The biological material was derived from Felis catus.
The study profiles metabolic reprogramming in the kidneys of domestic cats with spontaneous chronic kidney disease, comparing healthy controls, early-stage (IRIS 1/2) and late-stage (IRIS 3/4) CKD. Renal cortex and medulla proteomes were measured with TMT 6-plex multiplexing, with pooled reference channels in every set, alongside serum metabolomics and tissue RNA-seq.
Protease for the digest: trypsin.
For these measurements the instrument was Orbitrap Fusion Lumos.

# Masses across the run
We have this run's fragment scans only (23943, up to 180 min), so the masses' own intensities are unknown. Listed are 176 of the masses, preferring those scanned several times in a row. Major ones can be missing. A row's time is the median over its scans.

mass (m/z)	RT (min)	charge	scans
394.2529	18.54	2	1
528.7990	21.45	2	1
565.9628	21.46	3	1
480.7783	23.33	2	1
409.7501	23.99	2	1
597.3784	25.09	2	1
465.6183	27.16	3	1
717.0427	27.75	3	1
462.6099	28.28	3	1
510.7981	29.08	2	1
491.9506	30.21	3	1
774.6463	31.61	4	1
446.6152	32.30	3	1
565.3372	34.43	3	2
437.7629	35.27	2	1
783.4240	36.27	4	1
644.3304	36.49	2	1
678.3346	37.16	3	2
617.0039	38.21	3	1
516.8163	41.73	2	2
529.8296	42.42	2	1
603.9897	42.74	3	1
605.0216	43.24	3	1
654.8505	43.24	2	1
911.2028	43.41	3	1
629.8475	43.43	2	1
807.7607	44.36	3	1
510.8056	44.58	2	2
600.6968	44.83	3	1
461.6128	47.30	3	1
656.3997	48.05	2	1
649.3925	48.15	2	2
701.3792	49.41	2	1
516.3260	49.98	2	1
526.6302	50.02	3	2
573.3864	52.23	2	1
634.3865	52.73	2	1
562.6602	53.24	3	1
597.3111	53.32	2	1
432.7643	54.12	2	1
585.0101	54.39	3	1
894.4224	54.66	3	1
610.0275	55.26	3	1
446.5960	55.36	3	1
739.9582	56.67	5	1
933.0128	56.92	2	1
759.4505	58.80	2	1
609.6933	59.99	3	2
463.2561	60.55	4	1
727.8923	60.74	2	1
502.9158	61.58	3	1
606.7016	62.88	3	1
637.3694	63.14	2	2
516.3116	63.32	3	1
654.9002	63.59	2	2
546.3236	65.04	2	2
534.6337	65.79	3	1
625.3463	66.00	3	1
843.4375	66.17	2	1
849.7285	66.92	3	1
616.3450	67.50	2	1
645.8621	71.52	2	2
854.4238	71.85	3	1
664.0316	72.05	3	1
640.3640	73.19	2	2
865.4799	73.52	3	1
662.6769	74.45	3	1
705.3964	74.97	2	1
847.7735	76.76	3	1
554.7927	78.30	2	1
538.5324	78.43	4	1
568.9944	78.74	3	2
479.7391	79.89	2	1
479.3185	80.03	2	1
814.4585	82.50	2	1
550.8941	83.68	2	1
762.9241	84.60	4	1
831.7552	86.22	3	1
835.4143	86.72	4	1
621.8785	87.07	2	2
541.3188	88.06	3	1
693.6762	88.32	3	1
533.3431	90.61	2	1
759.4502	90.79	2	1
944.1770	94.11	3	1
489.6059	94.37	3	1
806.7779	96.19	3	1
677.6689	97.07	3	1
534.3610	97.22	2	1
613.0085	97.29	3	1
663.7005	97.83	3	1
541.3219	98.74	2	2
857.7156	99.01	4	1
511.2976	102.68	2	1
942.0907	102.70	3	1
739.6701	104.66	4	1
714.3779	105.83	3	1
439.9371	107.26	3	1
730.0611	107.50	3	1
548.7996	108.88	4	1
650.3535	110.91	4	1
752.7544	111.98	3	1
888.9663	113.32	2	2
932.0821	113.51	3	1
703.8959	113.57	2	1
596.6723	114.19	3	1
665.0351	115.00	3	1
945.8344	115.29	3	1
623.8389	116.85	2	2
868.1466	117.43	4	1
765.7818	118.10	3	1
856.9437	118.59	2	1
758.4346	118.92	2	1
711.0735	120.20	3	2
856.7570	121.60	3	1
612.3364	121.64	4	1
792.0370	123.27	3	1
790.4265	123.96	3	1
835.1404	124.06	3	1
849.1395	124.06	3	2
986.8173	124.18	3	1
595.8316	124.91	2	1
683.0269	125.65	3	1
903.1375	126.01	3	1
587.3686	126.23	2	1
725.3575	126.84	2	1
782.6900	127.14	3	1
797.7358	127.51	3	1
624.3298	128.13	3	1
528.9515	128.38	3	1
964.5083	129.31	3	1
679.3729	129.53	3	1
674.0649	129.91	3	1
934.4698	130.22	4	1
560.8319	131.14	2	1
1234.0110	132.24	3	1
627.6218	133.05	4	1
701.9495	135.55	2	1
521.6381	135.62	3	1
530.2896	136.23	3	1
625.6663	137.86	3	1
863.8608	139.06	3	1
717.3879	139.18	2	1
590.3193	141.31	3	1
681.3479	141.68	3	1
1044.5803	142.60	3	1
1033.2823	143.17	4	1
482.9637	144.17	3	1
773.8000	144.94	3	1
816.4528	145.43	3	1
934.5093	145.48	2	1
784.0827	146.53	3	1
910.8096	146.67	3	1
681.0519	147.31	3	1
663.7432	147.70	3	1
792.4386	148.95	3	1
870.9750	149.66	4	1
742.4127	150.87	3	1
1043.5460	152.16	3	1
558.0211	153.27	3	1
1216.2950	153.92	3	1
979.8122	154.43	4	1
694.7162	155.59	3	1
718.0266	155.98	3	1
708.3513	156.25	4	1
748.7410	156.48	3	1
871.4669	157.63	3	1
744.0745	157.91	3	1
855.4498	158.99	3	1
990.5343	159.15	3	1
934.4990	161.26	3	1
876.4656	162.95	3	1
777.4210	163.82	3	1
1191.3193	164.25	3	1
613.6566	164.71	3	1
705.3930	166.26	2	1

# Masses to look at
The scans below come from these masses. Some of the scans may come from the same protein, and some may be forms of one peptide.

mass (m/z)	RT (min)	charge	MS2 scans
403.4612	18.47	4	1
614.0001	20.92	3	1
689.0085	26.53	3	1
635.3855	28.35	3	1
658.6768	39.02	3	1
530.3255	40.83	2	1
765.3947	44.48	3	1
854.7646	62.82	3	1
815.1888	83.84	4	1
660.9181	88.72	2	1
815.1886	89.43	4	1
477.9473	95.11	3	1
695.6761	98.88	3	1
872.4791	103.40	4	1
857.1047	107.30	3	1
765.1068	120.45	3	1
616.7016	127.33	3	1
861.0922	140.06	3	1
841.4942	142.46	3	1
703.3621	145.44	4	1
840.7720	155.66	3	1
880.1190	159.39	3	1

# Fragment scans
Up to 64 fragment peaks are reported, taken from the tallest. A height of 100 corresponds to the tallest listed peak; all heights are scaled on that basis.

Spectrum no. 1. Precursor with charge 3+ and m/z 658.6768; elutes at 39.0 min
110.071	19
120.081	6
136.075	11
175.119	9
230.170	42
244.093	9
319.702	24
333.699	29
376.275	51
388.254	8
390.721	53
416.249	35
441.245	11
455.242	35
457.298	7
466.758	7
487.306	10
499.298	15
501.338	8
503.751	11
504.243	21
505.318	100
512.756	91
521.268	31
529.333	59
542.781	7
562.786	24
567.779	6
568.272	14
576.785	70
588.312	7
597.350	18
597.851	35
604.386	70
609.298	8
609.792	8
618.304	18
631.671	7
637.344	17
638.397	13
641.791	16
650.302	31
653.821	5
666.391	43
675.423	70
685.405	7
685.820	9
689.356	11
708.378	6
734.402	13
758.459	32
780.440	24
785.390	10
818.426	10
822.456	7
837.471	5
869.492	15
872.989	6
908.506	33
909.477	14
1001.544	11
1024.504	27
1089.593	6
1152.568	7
Peptide call: [TMT6plex]-WLHNEDQM[Oxidation]AVEK[TMT6plex] - secure
Identified fragments:
  110.071 immonium H
  230.170 whole tag
  244.093 int NE
  333.699 b3^2+
  376.275 y1
  388.254 a1
  390.721 b4^2+
  416.249 b1
  455.242 b5^2+
  466.758 y6-H2O^2+
  487.306 y2-H2O
  501.338 a2
  503.751 b6-H2O^2+
  504.243 b6-NH3^2+
  505.318 y2
  512.756 b6^2+
  529.333 b2
  567.779 b7-H2O^2+
  568.272 b7-NH3^2+
  576.785 b7^2+
  604.386 y3
  637.344 precursor-CH4SO^3+
  638.397 a3
  641.791 b8-NH3^2+
  650.302 b8^2+
  666.391 b3
  675.423 y4
  685.820 b9^2+
  758.459 y5-CH4SO
  780.440 b4
  822.456 y5
  909.477 b5
  1001.544 y7-CH4SO
  1024.504 b6
  1152.568 b7

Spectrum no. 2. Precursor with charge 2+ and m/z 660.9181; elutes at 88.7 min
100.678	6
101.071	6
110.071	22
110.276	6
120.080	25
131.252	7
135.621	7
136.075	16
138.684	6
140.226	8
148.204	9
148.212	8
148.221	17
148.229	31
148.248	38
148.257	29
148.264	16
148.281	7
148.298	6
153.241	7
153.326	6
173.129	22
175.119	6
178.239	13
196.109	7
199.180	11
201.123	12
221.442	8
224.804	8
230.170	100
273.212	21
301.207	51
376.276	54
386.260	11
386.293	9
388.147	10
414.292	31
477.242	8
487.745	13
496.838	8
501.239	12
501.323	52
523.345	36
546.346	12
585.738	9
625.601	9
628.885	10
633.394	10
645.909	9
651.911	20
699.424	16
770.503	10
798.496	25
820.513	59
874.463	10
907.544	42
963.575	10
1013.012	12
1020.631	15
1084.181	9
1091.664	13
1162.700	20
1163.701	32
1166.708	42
Peptide call: [TMT6plex]-ALSPTVFK[TMT6plex] - secure
Identified fragments:
  120.080 immonium F
  230.170 whole tag
  273.212 a1
  301.207 b1
  376.276 y1
  386.293 a2
  414.292 b2
  501.323 b3
  523.345 y2
  651.911 precursor-H2O^2+
  699.424 b5
  798.496 b6
  820.513 y5
  907.544 y6
  1020.631 y7

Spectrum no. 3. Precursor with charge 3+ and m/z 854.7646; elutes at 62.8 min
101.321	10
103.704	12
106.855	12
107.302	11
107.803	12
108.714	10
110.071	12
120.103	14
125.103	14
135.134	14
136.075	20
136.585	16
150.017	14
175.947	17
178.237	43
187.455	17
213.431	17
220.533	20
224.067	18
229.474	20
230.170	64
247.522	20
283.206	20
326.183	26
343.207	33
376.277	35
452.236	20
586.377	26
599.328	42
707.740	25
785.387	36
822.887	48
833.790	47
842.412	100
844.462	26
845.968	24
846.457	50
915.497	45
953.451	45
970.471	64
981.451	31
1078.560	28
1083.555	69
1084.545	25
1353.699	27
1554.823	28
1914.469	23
Peptide call: EEVK[TMT6plex]EAYMGNVLQGGEGQAPAR - probable
Identified fragments:
  136.075 immonium Y
  230.170 whole tag
  326.183 y3-NH3
  343.207 y3
  586.377 int EVK[TMT6plex]
  599.328 y6
  785.387 y8
  842.412 y9
  844.462 b5
  915.497 b6
  953.451 y10-NH3
  970.471 y10
  1078.560 b7
  1083.555 y11
  1353.699 y14

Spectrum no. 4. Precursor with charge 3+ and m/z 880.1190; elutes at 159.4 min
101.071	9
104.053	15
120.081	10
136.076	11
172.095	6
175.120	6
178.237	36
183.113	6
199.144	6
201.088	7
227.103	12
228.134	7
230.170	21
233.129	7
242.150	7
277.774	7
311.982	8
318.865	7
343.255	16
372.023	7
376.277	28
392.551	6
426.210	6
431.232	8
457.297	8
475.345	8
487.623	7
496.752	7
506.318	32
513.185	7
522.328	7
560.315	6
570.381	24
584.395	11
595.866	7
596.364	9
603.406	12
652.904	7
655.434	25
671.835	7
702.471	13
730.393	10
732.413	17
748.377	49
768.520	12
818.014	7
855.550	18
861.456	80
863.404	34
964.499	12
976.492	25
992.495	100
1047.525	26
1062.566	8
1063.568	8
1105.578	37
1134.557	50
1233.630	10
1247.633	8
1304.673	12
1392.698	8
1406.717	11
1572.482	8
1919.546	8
Peptide call: [TMT6plex]-IYPEEMIQTGISAIDGMNSIAR - secure
Identified fragments:
  101.071 immonium Q
  104.053 immonium M
  136.076 immonium Y
  175.120 y1
  227.103 int PE
  230.170 whole tag
  242.150 int IQ
  343.255 b1
  506.318 b2
  560.315 y5
  732.413 b4
  748.377 y7
  861.456 b5
  863.404 y8
  964.499 a6
  976.492 y9
  992.495 b6
  1047.525 y10
  1105.578 b7
  1134.557 y11
  1233.630 b8
  1247.633 y12
  1304.673 y13
Looks chimeric with: [TMT6plex]-LGALALSPEGSTSLDQDMEGPYQLLVQVK[TMT6plex] [z=4] - y1 376.277, y2 475.345, b4 584.395, y3 603.406, b5 655.434, y4 702.471, b6 768.520, b7 855.550

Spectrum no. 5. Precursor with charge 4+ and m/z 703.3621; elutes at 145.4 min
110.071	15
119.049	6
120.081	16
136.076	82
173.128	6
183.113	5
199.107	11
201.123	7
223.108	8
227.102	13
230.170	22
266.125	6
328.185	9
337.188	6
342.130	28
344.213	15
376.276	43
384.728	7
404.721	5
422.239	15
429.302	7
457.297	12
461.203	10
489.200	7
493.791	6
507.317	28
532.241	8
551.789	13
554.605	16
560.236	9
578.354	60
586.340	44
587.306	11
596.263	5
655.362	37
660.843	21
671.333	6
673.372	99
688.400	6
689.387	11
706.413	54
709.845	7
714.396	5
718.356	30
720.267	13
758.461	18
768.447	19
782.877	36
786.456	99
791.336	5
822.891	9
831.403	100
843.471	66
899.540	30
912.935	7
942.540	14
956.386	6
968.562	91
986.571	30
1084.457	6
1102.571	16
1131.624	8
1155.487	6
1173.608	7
Peptide call: [TMT6plex]-NLESLLSYPEDFAC[Carbamidomethyl]VHQAMK[TMT6plex] - secure
Identified fragments:
  110.071 immonium H
  120.081 immonium F
  136.076 immonium Y
  173.128 int SL-CO
  183.113 int SL-H2O
  199.107 int PE-CO
  201.123 int SL
  227.102 int PE
  230.170 whole tag
  266.125 int HQ
  342.130 int PED
  344.213 b1
  376.276 y1
  422.239 y5^2+
  429.302 a2
  457.297 b2
  489.200 int PEDF
  507.317 y2
  551.789 y7^2+
  554.605 y12^3+
  560.236 int PEDFA
  578.354 y3
  586.340 b3
  587.306 y8^2+
  655.362 b4-H2O
  660.843 y9^2+
  673.372 b4
  688.400 y4-H2O
  689.387 y4-NH3
  706.413 y4
  709.845 y10-NH3^2+
  718.356 y10^2+
  720.267 int PEDFAC[Carbamidomethyl]
  758.461 a5
  768.447 b5-H2O
  782.877 y11^2+
  786.456 b5
  822.891 y12-NH3^2+
  831.403 y12^2+
  843.471 y5
  899.540 b6
  912.935 y13^2+
  942.540 y6
  968.562 b7-H2O
  986.571 b7
  1102.571 y7
  1131.624 b8-H2O
  1173.608 y8

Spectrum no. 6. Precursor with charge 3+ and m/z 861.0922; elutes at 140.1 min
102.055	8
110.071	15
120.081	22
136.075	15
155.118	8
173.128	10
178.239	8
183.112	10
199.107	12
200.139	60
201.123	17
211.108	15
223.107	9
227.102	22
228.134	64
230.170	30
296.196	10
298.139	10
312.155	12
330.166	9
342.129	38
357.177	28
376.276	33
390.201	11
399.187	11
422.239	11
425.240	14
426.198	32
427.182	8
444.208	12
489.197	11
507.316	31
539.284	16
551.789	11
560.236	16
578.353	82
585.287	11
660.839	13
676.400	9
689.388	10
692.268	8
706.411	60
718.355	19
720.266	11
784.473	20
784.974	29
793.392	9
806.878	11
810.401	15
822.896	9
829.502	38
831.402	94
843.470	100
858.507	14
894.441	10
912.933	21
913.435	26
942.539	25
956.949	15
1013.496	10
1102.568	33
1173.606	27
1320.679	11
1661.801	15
Relative to scan 5, this peptide measures about 229.16 Da lighter. The peaks in common include scan 5's y6, y7, y7^2+, y8, y9^2+, y10^2+, y12^2+ and y13^2+. Shifted by that mass: scan 5's b2 to 228.134, b3 to 357.177, b4 to 444.208.
Peptide call: NLESLLSYPEDFAC[Carbamidomethyl]VHQAMK[TMT6plex] - secure
Identified fragments:
  102.055 immonium E
  110.071 immonium H
  120.081 immonium F
  136.075 immonium Y
  173.128 int SL-CO
  183.112 int SL-H2O
  199.107 int PE-CO
  200.139 a2
  201.123 int SL
  211.108 b2-NH3
  227.102 int PE
  228.134 b2
  230.170 whole tag
  312.155 int LES-H2O
  330.166 int LES
  342.129 int PED
  357.177 b3
  376.276 y1
  422.239 y5^2+
  426.198 b4-H2O
  427.182 b4-NH3
  444.208 b4
  489.197 int PEDF
  507.316 y2
  539.284 b5-H2O
  551.789 y7^2+
  560.236 int PEDFA
  578.353 y3
  660.839 y9^2+
  689.388 y4-NH3
  706.411 y4
  718.355 y10^2+
  720.266 int PEDFAC[Carbamidomethyl]
  822.896 y12-NH3^2+
  831.402 y12^2+
  843.470 y5
  912.933 y13^2+
  913.435 y13^2+ 13C
  942.539 y6
  1102.568 y7
  1173.606 y8
  1320.679 y9
  1661.801 y12

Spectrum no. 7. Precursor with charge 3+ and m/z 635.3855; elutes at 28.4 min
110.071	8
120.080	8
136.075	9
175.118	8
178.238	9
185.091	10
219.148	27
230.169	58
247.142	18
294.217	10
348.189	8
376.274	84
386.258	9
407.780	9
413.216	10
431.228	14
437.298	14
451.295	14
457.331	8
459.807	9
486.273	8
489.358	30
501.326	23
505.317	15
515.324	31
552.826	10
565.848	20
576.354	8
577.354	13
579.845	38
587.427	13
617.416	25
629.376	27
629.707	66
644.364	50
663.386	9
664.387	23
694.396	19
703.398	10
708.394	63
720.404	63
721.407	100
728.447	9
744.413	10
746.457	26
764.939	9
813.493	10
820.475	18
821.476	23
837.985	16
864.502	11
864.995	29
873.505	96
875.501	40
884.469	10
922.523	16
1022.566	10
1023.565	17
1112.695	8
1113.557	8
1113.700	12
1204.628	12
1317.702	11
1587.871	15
Peptide call: [TMT6plex]-K[TMT6plex]LGGSQEEQIK[TMT6plex] - secure
Identified fragments:
  230.169 whole tag
  294.217 b1^2+
  376.274 y1
  407.780 b4^2+
  451.295 b5^2+
  489.358 y2
  515.324 b6^2+
  579.845 b7^2+
  587.427 b1
  617.416 y3
  629.376 precursor-H2O^3+
  629.707 precursor-NH3^3+
  644.364 b8^2+
  708.394 b9^2+
  728.447 y4-H2O
  746.457 y4
  764.939 b10^2+
  875.501 y5
  1204.628 y9
  1317.702 y10

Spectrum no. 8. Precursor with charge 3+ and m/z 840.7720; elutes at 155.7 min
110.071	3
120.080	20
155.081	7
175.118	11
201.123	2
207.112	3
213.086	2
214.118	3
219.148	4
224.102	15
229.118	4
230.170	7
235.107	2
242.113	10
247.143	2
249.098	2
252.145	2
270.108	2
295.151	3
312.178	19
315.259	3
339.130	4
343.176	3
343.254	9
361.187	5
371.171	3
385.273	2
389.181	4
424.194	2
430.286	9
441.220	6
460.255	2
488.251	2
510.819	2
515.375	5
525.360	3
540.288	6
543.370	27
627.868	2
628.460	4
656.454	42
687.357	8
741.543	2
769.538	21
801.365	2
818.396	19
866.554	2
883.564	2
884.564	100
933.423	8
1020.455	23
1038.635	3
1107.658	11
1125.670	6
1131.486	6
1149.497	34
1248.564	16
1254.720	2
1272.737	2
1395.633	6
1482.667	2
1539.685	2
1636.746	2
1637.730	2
Peptide call: [TMT6plex]-ISLLLDPGSFVESDMFVEHR - secure
Identified fragments:
  110.071 immonium H
  120.080 immonium F
  155.081 int PG
  175.118 y1
  201.123 int SL
  207.112 int SF-CO
  213.086 int DP
  219.148 int FV-CO
  224.102 int PGS-H2O
  229.118 int LD
  230.170 whole tag
  235.107 int SF
  242.113 int PGS
  247.143 int FV
  270.108 int DPG
  295.151 y2-NH3
  312.178 y2
  315.259 a1
  343.254 b1
  389.181 int PGSF
  424.194 y3-NH3
  430.286 b2
  441.220 y3
  488.251 int PGSFV
  515.375 a3
  525.360 b3-H2O
  540.288 y4
  543.370 b3
  628.460 a4
  656.454 b4
  687.357 y5
  741.543 a5
  769.538 b5
  801.365 y6-NH3
  818.396 y6
  866.554 b6-H2O
  884.564 b6
  933.423 y7
  1020.455 y8
  1038.635 b8
  1107.658 b9-H2O
  1125.670 b9
  1131.486 y9-H2O
  1149.497 y9
  1248.564 y10
  1254.720 b10-H2O
  1272.737 b10
  1395.633 y11
  1482.667 y12
  1539.685 y13
  1636.746 y14

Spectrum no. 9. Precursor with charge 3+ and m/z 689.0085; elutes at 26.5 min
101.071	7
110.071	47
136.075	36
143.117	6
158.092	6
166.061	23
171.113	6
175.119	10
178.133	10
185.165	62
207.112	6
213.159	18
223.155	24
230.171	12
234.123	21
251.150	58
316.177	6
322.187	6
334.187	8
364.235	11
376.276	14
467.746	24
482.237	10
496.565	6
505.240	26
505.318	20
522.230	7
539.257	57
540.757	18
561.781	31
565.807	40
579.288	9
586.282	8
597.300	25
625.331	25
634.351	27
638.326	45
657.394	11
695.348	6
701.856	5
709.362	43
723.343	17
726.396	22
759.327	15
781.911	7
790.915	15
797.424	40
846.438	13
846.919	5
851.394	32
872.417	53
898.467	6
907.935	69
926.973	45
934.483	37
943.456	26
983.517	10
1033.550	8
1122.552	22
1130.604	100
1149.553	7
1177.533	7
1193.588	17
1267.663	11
Peptide call: LHITREEQDAYAVGSYGR - secure
Identified fragments:
  101.071 immonium Q
  110.071 immonium H
  136.075 immonium Y
  143.117 int AV-CO
  158.092 y1-NH3
  171.113 int AV
  175.119 y1
  223.155 a2
  251.150 b2
  364.235 b3
  482.237 y4
  522.230 y5-NH3
  539.257 y5
  561.781 b9^2+
  597.300 b10^2+
  638.326 y6
  709.362 y7
  851.394 y15^2+
  907.935 y16^2+
  943.456 y9
  1122.552 b9
  1193.588 b10

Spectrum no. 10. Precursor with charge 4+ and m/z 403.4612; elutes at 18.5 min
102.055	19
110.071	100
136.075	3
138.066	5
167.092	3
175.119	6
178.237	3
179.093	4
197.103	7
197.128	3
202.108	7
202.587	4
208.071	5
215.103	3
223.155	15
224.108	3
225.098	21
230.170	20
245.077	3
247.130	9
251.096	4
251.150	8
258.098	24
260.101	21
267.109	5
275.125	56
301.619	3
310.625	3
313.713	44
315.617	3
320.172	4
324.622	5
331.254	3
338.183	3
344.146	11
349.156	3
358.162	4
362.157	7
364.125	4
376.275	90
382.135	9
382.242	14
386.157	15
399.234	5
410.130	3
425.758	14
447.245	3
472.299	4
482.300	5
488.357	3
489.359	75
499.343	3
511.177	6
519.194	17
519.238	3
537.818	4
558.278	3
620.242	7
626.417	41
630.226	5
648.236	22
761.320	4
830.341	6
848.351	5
Peptide call: HHEDEISHHIK[TMT6plex] - secure
Identified fragments:
  102.055 immonium E
  110.071 immonium H
  138.066 b2^2+
  197.103 int SH-CO
  202.587 b3^2+
  223.155 int HI-CO
  225.098 int SH
  230.170 whole tag
  245.077 int ED
  247.130 a2
  251.096 b4-H2O^2+
  251.150 int HI
  260.101 b4^2+
  267.109 int HE
  275.125 b2
  313.713 y3^2+
  315.617 b5-H2O^2+
  320.172 int ISH-H2O
  324.622 b5^2+
  338.183 int ISH
  344.146 int SHH-H2O
  358.162 int DEI
  362.157 int SHH
  364.125 int HED-H2O
  376.275 y1
  382.135 int HED
  382.242 y4^2+
  386.157 b3-H2O
  425.758 y5^2+
  482.300 y6^2+
  489.359 y2
  511.177 int HEDE
  519.194 b4
  537.818 y7-H2O^2+
  620.242 a5
  626.417 y3
  630.226 b5-H2O
  648.236 b5
  761.320 b6
  830.341 b7-H2O
  848.351 b7

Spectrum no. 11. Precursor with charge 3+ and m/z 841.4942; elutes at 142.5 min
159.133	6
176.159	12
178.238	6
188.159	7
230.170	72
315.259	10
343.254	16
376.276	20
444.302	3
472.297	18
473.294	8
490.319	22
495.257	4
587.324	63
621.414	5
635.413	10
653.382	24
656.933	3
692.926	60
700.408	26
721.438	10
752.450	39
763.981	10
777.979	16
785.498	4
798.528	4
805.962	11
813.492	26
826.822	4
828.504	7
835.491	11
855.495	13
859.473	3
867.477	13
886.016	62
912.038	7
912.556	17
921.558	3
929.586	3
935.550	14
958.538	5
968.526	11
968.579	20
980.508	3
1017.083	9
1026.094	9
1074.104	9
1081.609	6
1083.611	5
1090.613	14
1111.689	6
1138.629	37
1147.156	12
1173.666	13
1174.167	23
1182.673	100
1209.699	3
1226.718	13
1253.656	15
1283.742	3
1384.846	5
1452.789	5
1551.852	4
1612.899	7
Peptide call: [TMT6plex]-LEDLIVK[TMT6plex]DGLTDVYNK[TMT6plex] - secure
Identified fragments:
  230.170 whole tag
  315.259 a1
  343.254 b1
  376.276 y1
  444.302 a2
  472.297 b2
  473.294 y2-NH3
  490.319 y2
  587.324 b3
  635.413 b7^2+
  653.382 y3
  692.926 b8^2+
  700.408 b4
  721.438 b9^2+
  752.450 y4
  777.979 b10^2+
  785.498 a5
  805.962 y10^2+
  813.492 b5
  828.504 b11^2+
  835.491 precursor-H2O^3+
  855.495 y11^2+
  867.477 y5
  886.016 b12^2+
  912.038 y12^2+
  912.556 b6
  935.550 b13^2+
  968.526 y6
  968.579 y13^2+
  1017.083 b14^2+
  1026.094 y14^2+
  1074.104 b15^2+
  1081.609 y7
  1090.613 y15^2+
  1138.629 y8
  1253.656 y9
  1384.846 b8

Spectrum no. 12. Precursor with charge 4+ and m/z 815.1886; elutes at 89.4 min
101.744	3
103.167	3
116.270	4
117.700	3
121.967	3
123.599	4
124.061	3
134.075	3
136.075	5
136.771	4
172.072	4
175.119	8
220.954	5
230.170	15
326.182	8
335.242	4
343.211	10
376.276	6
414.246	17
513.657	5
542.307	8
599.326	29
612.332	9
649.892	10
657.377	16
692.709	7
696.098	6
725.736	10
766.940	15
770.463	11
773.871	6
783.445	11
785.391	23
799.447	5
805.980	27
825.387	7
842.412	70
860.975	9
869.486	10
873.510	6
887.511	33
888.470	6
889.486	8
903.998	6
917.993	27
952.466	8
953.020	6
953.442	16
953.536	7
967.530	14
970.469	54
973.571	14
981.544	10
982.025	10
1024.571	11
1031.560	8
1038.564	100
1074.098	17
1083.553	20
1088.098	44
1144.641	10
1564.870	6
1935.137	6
Against scan 3, the neutral mass is about 695.45 Da heavier. Shared peaks include scan 3's y3, y6, y8, y9, y10 and y11.
Peptide call: AGIPK[TMT6plex]EEVK[TMT6plex]EAYMGNVLQGGEGQAPAR - secure
Identified fragments:
  136.075 immonium Y
  172.072 int GN
  175.119 y1
  230.170 whole tag
  326.182 y3-NH3
  343.211 y3
  414.246 y4
  542.307 y5
  599.326 y6
  692.709 b15^3+
  725.736 b16^3+
  770.463 b10^2+
  785.391 y8
  805.980 b11^2+
  825.387 y9-NH3
  842.412 y9
  887.511 b12^2+
  952.466 y10-H2O
  953.442 y10-NH3
  970.469 y10
  981.544 b14^2+
  1038.564 b15^2+
  1083.553 y11
  1088.098 b16^2+
  1144.641 b17^2+

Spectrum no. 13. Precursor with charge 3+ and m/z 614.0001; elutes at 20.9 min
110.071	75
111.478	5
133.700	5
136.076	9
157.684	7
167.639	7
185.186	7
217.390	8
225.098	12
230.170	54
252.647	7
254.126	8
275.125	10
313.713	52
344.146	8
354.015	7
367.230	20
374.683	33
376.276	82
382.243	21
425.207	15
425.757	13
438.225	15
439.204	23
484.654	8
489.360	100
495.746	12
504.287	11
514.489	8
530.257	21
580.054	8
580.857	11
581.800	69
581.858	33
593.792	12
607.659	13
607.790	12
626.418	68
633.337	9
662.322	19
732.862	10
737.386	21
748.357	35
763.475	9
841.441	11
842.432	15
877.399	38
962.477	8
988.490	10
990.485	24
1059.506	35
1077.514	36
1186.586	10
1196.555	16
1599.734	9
Relative to scan 10, the neutral mass is about 229.16 Da heavier. The peaks in common include that scan's y1, y2, y3, y3^2+, y4^2+ and y5^2+. Moved by the same mass, divided by the ion's charge: scan 10's b2 to 504.287, b2^2+ to 252.647, b4 to 748.357, b4^2+ to 374.683, b5 to 877.399.
Peptide call: [TMT6plex]-HHEDEISHHIK[TMT6plex] - secure
Identified fragments:
  110.071 immonium H
  225.098 int SH
  230.170 whole tag
  252.647 b2^2+
  275.125 int HH
  313.713 y3^2+
  367.230 b1
  374.683 b4^2+
  376.276 y1
  382.243 y4^2+
  425.757 y5^2+
  439.204 b5^2+
  489.360 y2
  495.746 b6^2+
  504.287 b2
  530.257 b7-H2O^2+
  607.790 b8^2+
  626.418 y3
  633.337 b3
  732.862 b10^2+
  737.386 y10^2+
  748.357 b4
  763.475 y4
  877.399 b5
  990.485 b6
  1059.506 b7-H2O
  1077.514 b7
  1196.555 b8-H2O

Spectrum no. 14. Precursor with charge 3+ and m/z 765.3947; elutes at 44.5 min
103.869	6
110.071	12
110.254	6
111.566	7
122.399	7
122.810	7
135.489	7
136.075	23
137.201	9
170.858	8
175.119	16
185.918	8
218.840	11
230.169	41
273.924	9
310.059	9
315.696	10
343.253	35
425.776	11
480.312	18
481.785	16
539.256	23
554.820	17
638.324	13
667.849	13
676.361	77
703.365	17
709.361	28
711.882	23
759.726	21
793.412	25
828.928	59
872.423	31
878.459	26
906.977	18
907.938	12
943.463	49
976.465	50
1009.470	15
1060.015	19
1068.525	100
Relative to scan 9, this peptide measures about 229.16 Da heavier. The peaks in common include scan 9's y1, y5, y6, y7, y9 and y16^2+. Moved by the same mass, divided by the ion's charge: that scan's b2 to 480.312, b9^2+ to 676.361, b10^2+ to 711.882.
Peptide call: [TMT6plex]-LHITREEQDAYAVGSYGR - secure
Identified fragments:
  110.071 immonium H
  136.075 immonium Y
  175.119 y1
  230.169 whole tag
  343.253 b1
  425.776 b5^2+
  480.312 b2
  481.785 b6-NH3^2+
  539.256 y5
  554.820 b7^2+
  638.324 y6
  667.849 b9-NH3^2+
  676.361 b9^2+
  703.365 b10-NH3^2+
  709.361 y7
  711.882 b10^2+
  759.726 precursor-NH3^3+
  793.412 b11^2+
  828.928 b12^2+
  872.423 y8
  878.459 b13^2+
  906.977 b14^2+
  907.938 y16^2+
  943.463 y9
  976.465 y17^2+

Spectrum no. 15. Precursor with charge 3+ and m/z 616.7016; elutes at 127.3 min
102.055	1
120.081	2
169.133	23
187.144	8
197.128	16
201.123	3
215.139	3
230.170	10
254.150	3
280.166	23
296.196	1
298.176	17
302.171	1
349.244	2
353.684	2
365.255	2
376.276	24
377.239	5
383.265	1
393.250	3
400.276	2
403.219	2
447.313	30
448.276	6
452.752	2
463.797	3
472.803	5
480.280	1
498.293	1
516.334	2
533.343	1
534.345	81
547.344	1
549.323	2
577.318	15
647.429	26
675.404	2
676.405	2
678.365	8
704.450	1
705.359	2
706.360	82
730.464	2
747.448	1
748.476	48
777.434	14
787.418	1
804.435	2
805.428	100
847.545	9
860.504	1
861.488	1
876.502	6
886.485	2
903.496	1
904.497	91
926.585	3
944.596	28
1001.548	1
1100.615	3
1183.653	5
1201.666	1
Peptide call: [TMT6plex]-FAEEVVPVTISAK[TMT6plex] - secure
Identified fragments:
  102.055 immonium E
  120.081 immonium F
  169.133 int VP-CO
  187.144 int TI-CO
  197.128 int VP
  201.123 int VT
  215.139 int TI
  230.170 whole tag
  280.166 int PVT-H2O
  296.196 int VVP
  298.176 int PVT
  302.171 int TIS
  349.244 a1
  376.276 y1
  377.239 b1
  447.313 y2
  448.276 b2
  463.797 y7-H2O^2+
  472.803 y7^2+
  498.293 int PVTIS
  516.334 y3-H2O
  534.345 y3
  549.323 a3
  577.318 b3
  647.429 y4
  678.365 a4
  706.360 b4
  730.464 y5-H2O
  748.476 y5
  777.434 a5
  787.418 b5-H2O
  805.428 b5
  847.545 y6
  876.502 a6
  886.485 b6-H2O
  904.497 b6
  926.585 y7-H2O
  944.596 y7
  1001.548 b7
  1100.615 b8
  1183.653 b9-H2O
  1201.666 b9

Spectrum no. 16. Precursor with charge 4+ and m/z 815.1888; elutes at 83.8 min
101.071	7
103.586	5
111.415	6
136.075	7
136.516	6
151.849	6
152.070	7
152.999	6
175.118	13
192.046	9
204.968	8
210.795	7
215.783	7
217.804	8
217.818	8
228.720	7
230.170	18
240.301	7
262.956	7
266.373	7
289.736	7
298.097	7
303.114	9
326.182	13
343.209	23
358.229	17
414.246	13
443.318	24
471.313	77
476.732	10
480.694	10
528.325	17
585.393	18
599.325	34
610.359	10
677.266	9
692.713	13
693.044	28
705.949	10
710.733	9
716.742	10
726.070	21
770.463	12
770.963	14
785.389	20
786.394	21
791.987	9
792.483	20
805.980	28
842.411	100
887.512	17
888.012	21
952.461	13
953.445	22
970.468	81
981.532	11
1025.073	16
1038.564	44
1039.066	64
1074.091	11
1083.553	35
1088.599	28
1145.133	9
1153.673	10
The same precursor as scan 12, but 6 min earlier. Shared peaks include scan 12's y1, y3, y4, y6, y8, y9, y10 and y11.
Peptide call: AGIPK[TMT6plex]EEVK[TMT6plex]EAYMGNVLQGGEGQAPAR - secure
Identified fragments:
  101.071 a2
  136.075 immonium Y
  175.118 y1
  230.170 whole tag
  303.114 int MGN
  326.182 y3-NH3
  343.209 y3
  414.246 y4
  476.732 y10-H2O^2+
  599.325 y6
  692.713 b15^3+
  693.044 b15^3+ 13C
  770.463 b10^2+
  770.963 b10^2+ 13C
  785.389 y8
  805.980 b11^2+
  842.411 y9
  887.512 b12^2+
  888.012 b12^2+ 13C
  952.461 y10-H2O
  953.445 y10-NH3
  970.468 y10
  1038.564 b15^2+
  1039.066 b15^2+ 13C
  1083.553 y11

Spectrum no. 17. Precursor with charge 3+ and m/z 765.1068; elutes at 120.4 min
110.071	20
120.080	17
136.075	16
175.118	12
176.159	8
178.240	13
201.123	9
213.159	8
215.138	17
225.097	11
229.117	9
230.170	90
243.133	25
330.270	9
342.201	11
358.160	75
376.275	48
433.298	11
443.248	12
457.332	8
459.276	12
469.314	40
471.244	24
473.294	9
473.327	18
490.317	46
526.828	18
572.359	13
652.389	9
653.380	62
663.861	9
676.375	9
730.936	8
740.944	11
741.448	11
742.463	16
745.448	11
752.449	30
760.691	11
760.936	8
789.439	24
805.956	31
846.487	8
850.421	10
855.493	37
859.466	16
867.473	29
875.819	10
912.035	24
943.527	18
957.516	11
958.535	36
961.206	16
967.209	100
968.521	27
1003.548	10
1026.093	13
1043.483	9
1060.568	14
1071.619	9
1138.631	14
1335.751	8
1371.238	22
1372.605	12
Against scan 11, this peptide measures about 229.16 Da lighter. Shared peaks include that scan's y4, y5, y6, y8, y10^2+, y11^2+, y12^2+ and y14^2+. Shifted by that mass: scan 11's b2 to 243.133, b3 to 358.160, b4 to 471.244.
Peptide call: LEDLIVK[TMT6plex]DGLTDVYNK[TMT6plex] - secure
Identified fragments:
  136.075 immonium Y
  201.123 int DL-CO
  213.159 int IV
  215.138 a2
  229.117 int DL
  230.170 whole tag
  243.133 b2
  342.201 int DLI
  358.160 b3
  376.275 y1
  443.248 a4
  457.332 int VK[TMT6plex]
  471.244 b4
  473.294 y2-NH3
  490.317 y2
  572.359 int VK[TMT6plex]D
  653.380 y3
  752.449 y4
  805.956 y10^2+
  846.487 y11-H2O^2+
  855.493 y11^2+
  867.473 y5
  912.035 y12^2+
  968.521 y6
  1026.093 y14^2+
  1138.631 y8

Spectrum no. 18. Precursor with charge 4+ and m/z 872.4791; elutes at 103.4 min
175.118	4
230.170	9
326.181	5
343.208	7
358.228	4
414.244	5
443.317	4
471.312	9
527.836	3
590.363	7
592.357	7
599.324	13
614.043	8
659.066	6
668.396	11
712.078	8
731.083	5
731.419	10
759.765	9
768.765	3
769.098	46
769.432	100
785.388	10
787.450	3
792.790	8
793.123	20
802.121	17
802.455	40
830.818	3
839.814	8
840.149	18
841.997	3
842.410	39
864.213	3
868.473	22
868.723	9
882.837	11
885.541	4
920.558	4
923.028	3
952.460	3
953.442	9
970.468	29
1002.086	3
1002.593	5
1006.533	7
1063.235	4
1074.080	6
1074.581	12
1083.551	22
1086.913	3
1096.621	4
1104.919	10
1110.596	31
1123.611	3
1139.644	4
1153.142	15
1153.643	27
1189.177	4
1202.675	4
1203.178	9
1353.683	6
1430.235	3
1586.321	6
Relative to scan 16, the neutral mass is about 229.16 Da heavier. Recurring here: that scan's y1, y3, y4, y6, y8, y9, y10 and y11. Moved by the same mass, divided by the ion's charge: scan 16's b11^2+ to 920.558, b12^2+ to 1002.086, b15^2+ to 1153.142, b15^3+ to 769.098.
Peptide call: [TMT6plex]-AGIPK[TMT6plex]EEVK[TMT6plex]EAYMGNVLQGGEGQAPAR - secure
Identified fragments:
  175.118 y1
  230.170 whole tag
  326.181 y3-NH3
  343.208 y3
  358.228 b2
  414.244 y4
  443.317 a3
  471.312 b3
  527.836 b6^2+
  590.363 b10^3+
  592.357 b7^2+
  599.324 y6
  614.043 b11^3+
  668.396 b12^3+
  712.078 b13^3+
  731.083 b14^3+
  731.419 b14^3+ 13C
  769.098 b15^3+
  769.432 b15^3+ 13C
  785.388 y8
  802.121 b16^3+
  802.455 b16^3+ 13C
  839.814 b17^3+
  840.149 b17^3+ 13C
  842.410 y9
  920.558 b11^2+
  952.460 y10-H2O
  953.442 y10-NH3
  970.468 y10
  1002.086 b12^2+
  1002.593 b12^2+ 13C
  1083.551 y11
  1153.142 b15^2+
  1153.643 b15^2+ 13C
  1202.675 b16^2+
  1203.178 b16^2+ 13C
  1353.683 y14

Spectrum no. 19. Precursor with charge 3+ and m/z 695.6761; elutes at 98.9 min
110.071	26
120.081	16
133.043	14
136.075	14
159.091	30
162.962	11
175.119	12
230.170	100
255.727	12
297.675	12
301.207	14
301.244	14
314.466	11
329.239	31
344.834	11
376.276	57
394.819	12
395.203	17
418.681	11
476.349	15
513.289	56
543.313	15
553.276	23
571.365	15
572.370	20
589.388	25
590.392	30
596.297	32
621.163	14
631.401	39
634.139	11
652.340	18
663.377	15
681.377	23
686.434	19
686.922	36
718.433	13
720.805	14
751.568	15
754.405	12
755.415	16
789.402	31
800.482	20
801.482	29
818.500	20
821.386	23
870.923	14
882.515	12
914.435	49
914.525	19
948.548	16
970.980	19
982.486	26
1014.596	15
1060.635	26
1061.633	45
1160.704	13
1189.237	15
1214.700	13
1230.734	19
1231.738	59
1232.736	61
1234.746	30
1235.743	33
Peptide call: [TMT6plex]-APDPAWDWQHVGTGYR - secure
Identified fragments:
  110.071 immonium H
  136.075 immonium Y
  159.091 immonium W
  175.119 y1
  230.170 whole tag
  301.207 b1
  395.203 y3
  513.289 b3
  553.276 y5
  652.340 y6
  663.377 b5-H2O
  681.377 b5
  789.402 y7
  982.486 b7

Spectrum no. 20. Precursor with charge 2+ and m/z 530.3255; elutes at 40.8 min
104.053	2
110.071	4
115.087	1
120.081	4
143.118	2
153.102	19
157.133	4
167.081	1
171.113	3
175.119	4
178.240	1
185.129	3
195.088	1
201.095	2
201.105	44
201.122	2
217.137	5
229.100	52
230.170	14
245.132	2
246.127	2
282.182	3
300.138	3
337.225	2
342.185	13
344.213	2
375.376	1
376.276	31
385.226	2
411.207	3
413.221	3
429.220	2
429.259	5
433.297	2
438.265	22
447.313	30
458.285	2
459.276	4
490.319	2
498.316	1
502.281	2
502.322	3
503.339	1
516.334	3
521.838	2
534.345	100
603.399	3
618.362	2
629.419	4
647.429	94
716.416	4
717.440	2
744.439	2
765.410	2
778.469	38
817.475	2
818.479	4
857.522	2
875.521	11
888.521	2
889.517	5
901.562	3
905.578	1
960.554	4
Peptide call: LAPMLSAK[TMT6plex] - secure
Identified fragments:
  104.053 immonium M
  157.133 a2
  185.129 b2
  201.105 int PM-CO
  201.122 int LS
  217.137 int ML-CO
  229.100 int PM
  230.170 whole tag
  245.132 int ML
  282.182 b3
  300.138 int APM
  342.185 int PML
  376.276 y1
  385.226 a4
  413.221 b4
  429.220 int PMLS
  429.259 y6-H2O^2+
  438.265 y6^2+
  447.313 y2
  516.334 y3-H2O
  534.345 y3
  629.419 y4-H2O
  647.429 y4
  778.469 y5
  875.521 y6

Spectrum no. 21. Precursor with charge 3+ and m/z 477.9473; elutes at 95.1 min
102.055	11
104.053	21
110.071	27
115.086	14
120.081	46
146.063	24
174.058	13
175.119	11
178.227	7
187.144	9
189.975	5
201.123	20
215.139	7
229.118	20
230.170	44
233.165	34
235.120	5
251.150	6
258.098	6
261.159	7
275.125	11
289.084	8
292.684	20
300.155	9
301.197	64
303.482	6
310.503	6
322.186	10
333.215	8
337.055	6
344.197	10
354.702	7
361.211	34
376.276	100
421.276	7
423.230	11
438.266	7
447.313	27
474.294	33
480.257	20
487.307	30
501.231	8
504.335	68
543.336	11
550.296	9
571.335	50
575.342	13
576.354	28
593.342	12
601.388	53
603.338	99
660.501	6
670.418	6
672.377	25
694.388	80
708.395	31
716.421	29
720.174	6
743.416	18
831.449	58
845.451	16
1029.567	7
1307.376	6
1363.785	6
Peptide call: [TMT6plex]-MLELDPQK[TMT6plex] - secure
Identified fragments:
  102.055 immonium E
  104.053 immonium M
  201.123 int LD-CO
  229.118 int LD
  230.170 whole tag
  292.684 y3-NH3^2+
  301.197 y3^2+
  333.215 a1
  361.211 b1
  376.276 y1
  474.294 b2
  487.307 y2-NH3
  504.335 y2
  575.342 a3
  601.388 y3
  603.338 b3
  716.421 b4
  831.449 b5

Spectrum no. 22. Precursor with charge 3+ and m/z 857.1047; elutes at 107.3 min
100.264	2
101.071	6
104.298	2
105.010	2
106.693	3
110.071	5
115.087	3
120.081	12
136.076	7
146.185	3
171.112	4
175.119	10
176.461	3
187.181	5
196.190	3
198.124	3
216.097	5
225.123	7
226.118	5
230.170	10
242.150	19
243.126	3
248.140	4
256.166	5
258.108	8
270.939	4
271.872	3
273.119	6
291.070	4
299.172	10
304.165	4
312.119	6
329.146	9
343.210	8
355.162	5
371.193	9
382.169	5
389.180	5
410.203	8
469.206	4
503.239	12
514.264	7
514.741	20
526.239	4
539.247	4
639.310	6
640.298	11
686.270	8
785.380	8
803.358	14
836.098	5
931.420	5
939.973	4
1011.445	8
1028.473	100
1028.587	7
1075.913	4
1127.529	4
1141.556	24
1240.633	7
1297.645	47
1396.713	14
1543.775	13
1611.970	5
Peptide call: IQEAASQGLQFVGVIPQYHC[Carbamidomethyl]PAR - secure
Identified fragments:
  101.071 immonium Q
  110.071 immonium H
  120.081 immonium F
  136.076 immonium Y
  171.112 int GL
  175.119 y1
  198.124 int PQ-CO
  216.097 int SQ
  225.123 b2-NH3
  226.118 int PQ
  242.150 b2
  256.166 int VGV
  258.108 int QE
  273.119 int SQG
  299.172 int QGL
  304.165 int FVG
  329.146 int QEA
  343.210 y3
  371.193 b3
  389.180 int PQY
  503.239 y4
  514.741 y8^2+
  526.239 int PQYH
  640.298 y5
  686.270 int PQYHC[Carbamidomethyl]
  785.380 b8
  803.358 y6
  931.420 y7
  1011.445 y8-NH3
  1028.473 y8
  1141.556 y9
  1240.633 y10
  1297.645 y11
  1396.713 y12
  1543.775 y13

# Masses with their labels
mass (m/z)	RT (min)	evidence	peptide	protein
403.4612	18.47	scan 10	HHEDEISHHIK[TMT6plex]	ATPase inhibitor, mitochondrial (A0ABI7ZT71)
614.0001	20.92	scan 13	[TMT6plex]-HHEDEISHHIK[TMT6plex]	ATPase inhibitor, mitochondrial (A0ABI7ZT71)
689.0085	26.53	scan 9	LHITREEQDAYAVGSYGR	ACAT1
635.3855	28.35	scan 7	[TMT6plex]-K[TMT6plex]LGGSQEEQIK[TMT6plex]	TALDO1
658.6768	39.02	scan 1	[TMT6plex]-WLHNEDQM[Oxidation]AVEK[TMT6plex]	TALDO1
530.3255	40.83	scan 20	LAPMLSAK[TMT6plex]	TALDO1
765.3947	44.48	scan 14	[TMT6plex]-LHITREEQDAYAVGSYGR	ACAT1
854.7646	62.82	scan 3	EEVK[TMT6plex]EAYMGNVLQGGEGQAPAR	ACAT1
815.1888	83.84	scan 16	AGIPK[TMT6plex]EEVK[TMT6plex]EAYMGNVLQGGEGQAPAR	ACAT1
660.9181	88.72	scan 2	[TMT6plex]-ALSPTVFK[TMT6plex]	SERPING1
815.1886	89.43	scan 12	AGIPK[TMT6plex]EEVK[TMT6plex]EAYMGNVLQGGEGQAPAR	ACAT1
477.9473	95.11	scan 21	[TMT6plex]-MLELDPQK[TMT6plex]	ACAT1
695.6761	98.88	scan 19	[TMT6plex]-APDPAWDWQHVGTGYR	NOL3
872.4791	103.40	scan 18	[TMT6plex]-AGIPK[TMT6plex]EEVK[TMT6plex]EAYMGNVLQGGEGQAPAR	ACAT1
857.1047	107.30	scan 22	IQEAASQGLQFVGVIPQYHC[Carbamidomethyl]PAR	RFTN1
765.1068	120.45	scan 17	LEDLIVK[TMT6plex]DGLTDVYNK[TMT6plex]	ACAT1
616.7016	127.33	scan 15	[TMT6plex]-FAEEVVPVTISAK[TMT6plex]	ACAT1
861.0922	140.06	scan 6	NLESLLSYPEDFAC[Carbamidomethyl]VHQAMK[TMT6plex]	SERPING1
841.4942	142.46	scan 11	[TMT6plex]-LEDLIVK[TMT6plex]DGLTDVYNK[TMT6plex]	ACAT1
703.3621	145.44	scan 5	[TMT6plex]-NLESLLSYPEDFAC[Carbamidomethyl]VHQAMK[TMT6plex]	SERPING1
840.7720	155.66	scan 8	[TMT6plex]-ISLLLDPGSFVESDMFVEHR	PCCB
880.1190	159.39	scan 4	[TMT6plex]-IYPEEMIQTGISAIDGMNSIAR	PGM1

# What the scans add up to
- Scans 1, 7 and 20: 3 peptides of Transaldolase (TALDO1, A0ABI7W701). These scans cover residues 71-81, 297-304 and 323-334 of its 364 residues.
- Scans 2, 5 and 6: 2 peptides of Serpin domain-containing protein (SERPING1, A0ABI7Y7Z6). These scans cover residues 204-223 and 385-392 of its 512 residues.
- Scans 3, 9, 11, 12, 14, 15, 16, 17, 18 and 21: 6 peptides of Acetyl-CoA acetyltransferase, mitochondrial (ACAT1, A0ABI7XE45). These scans cover residues 79-105, 175-190, 204-221, 231-243 and 366-373 of its 427 residues.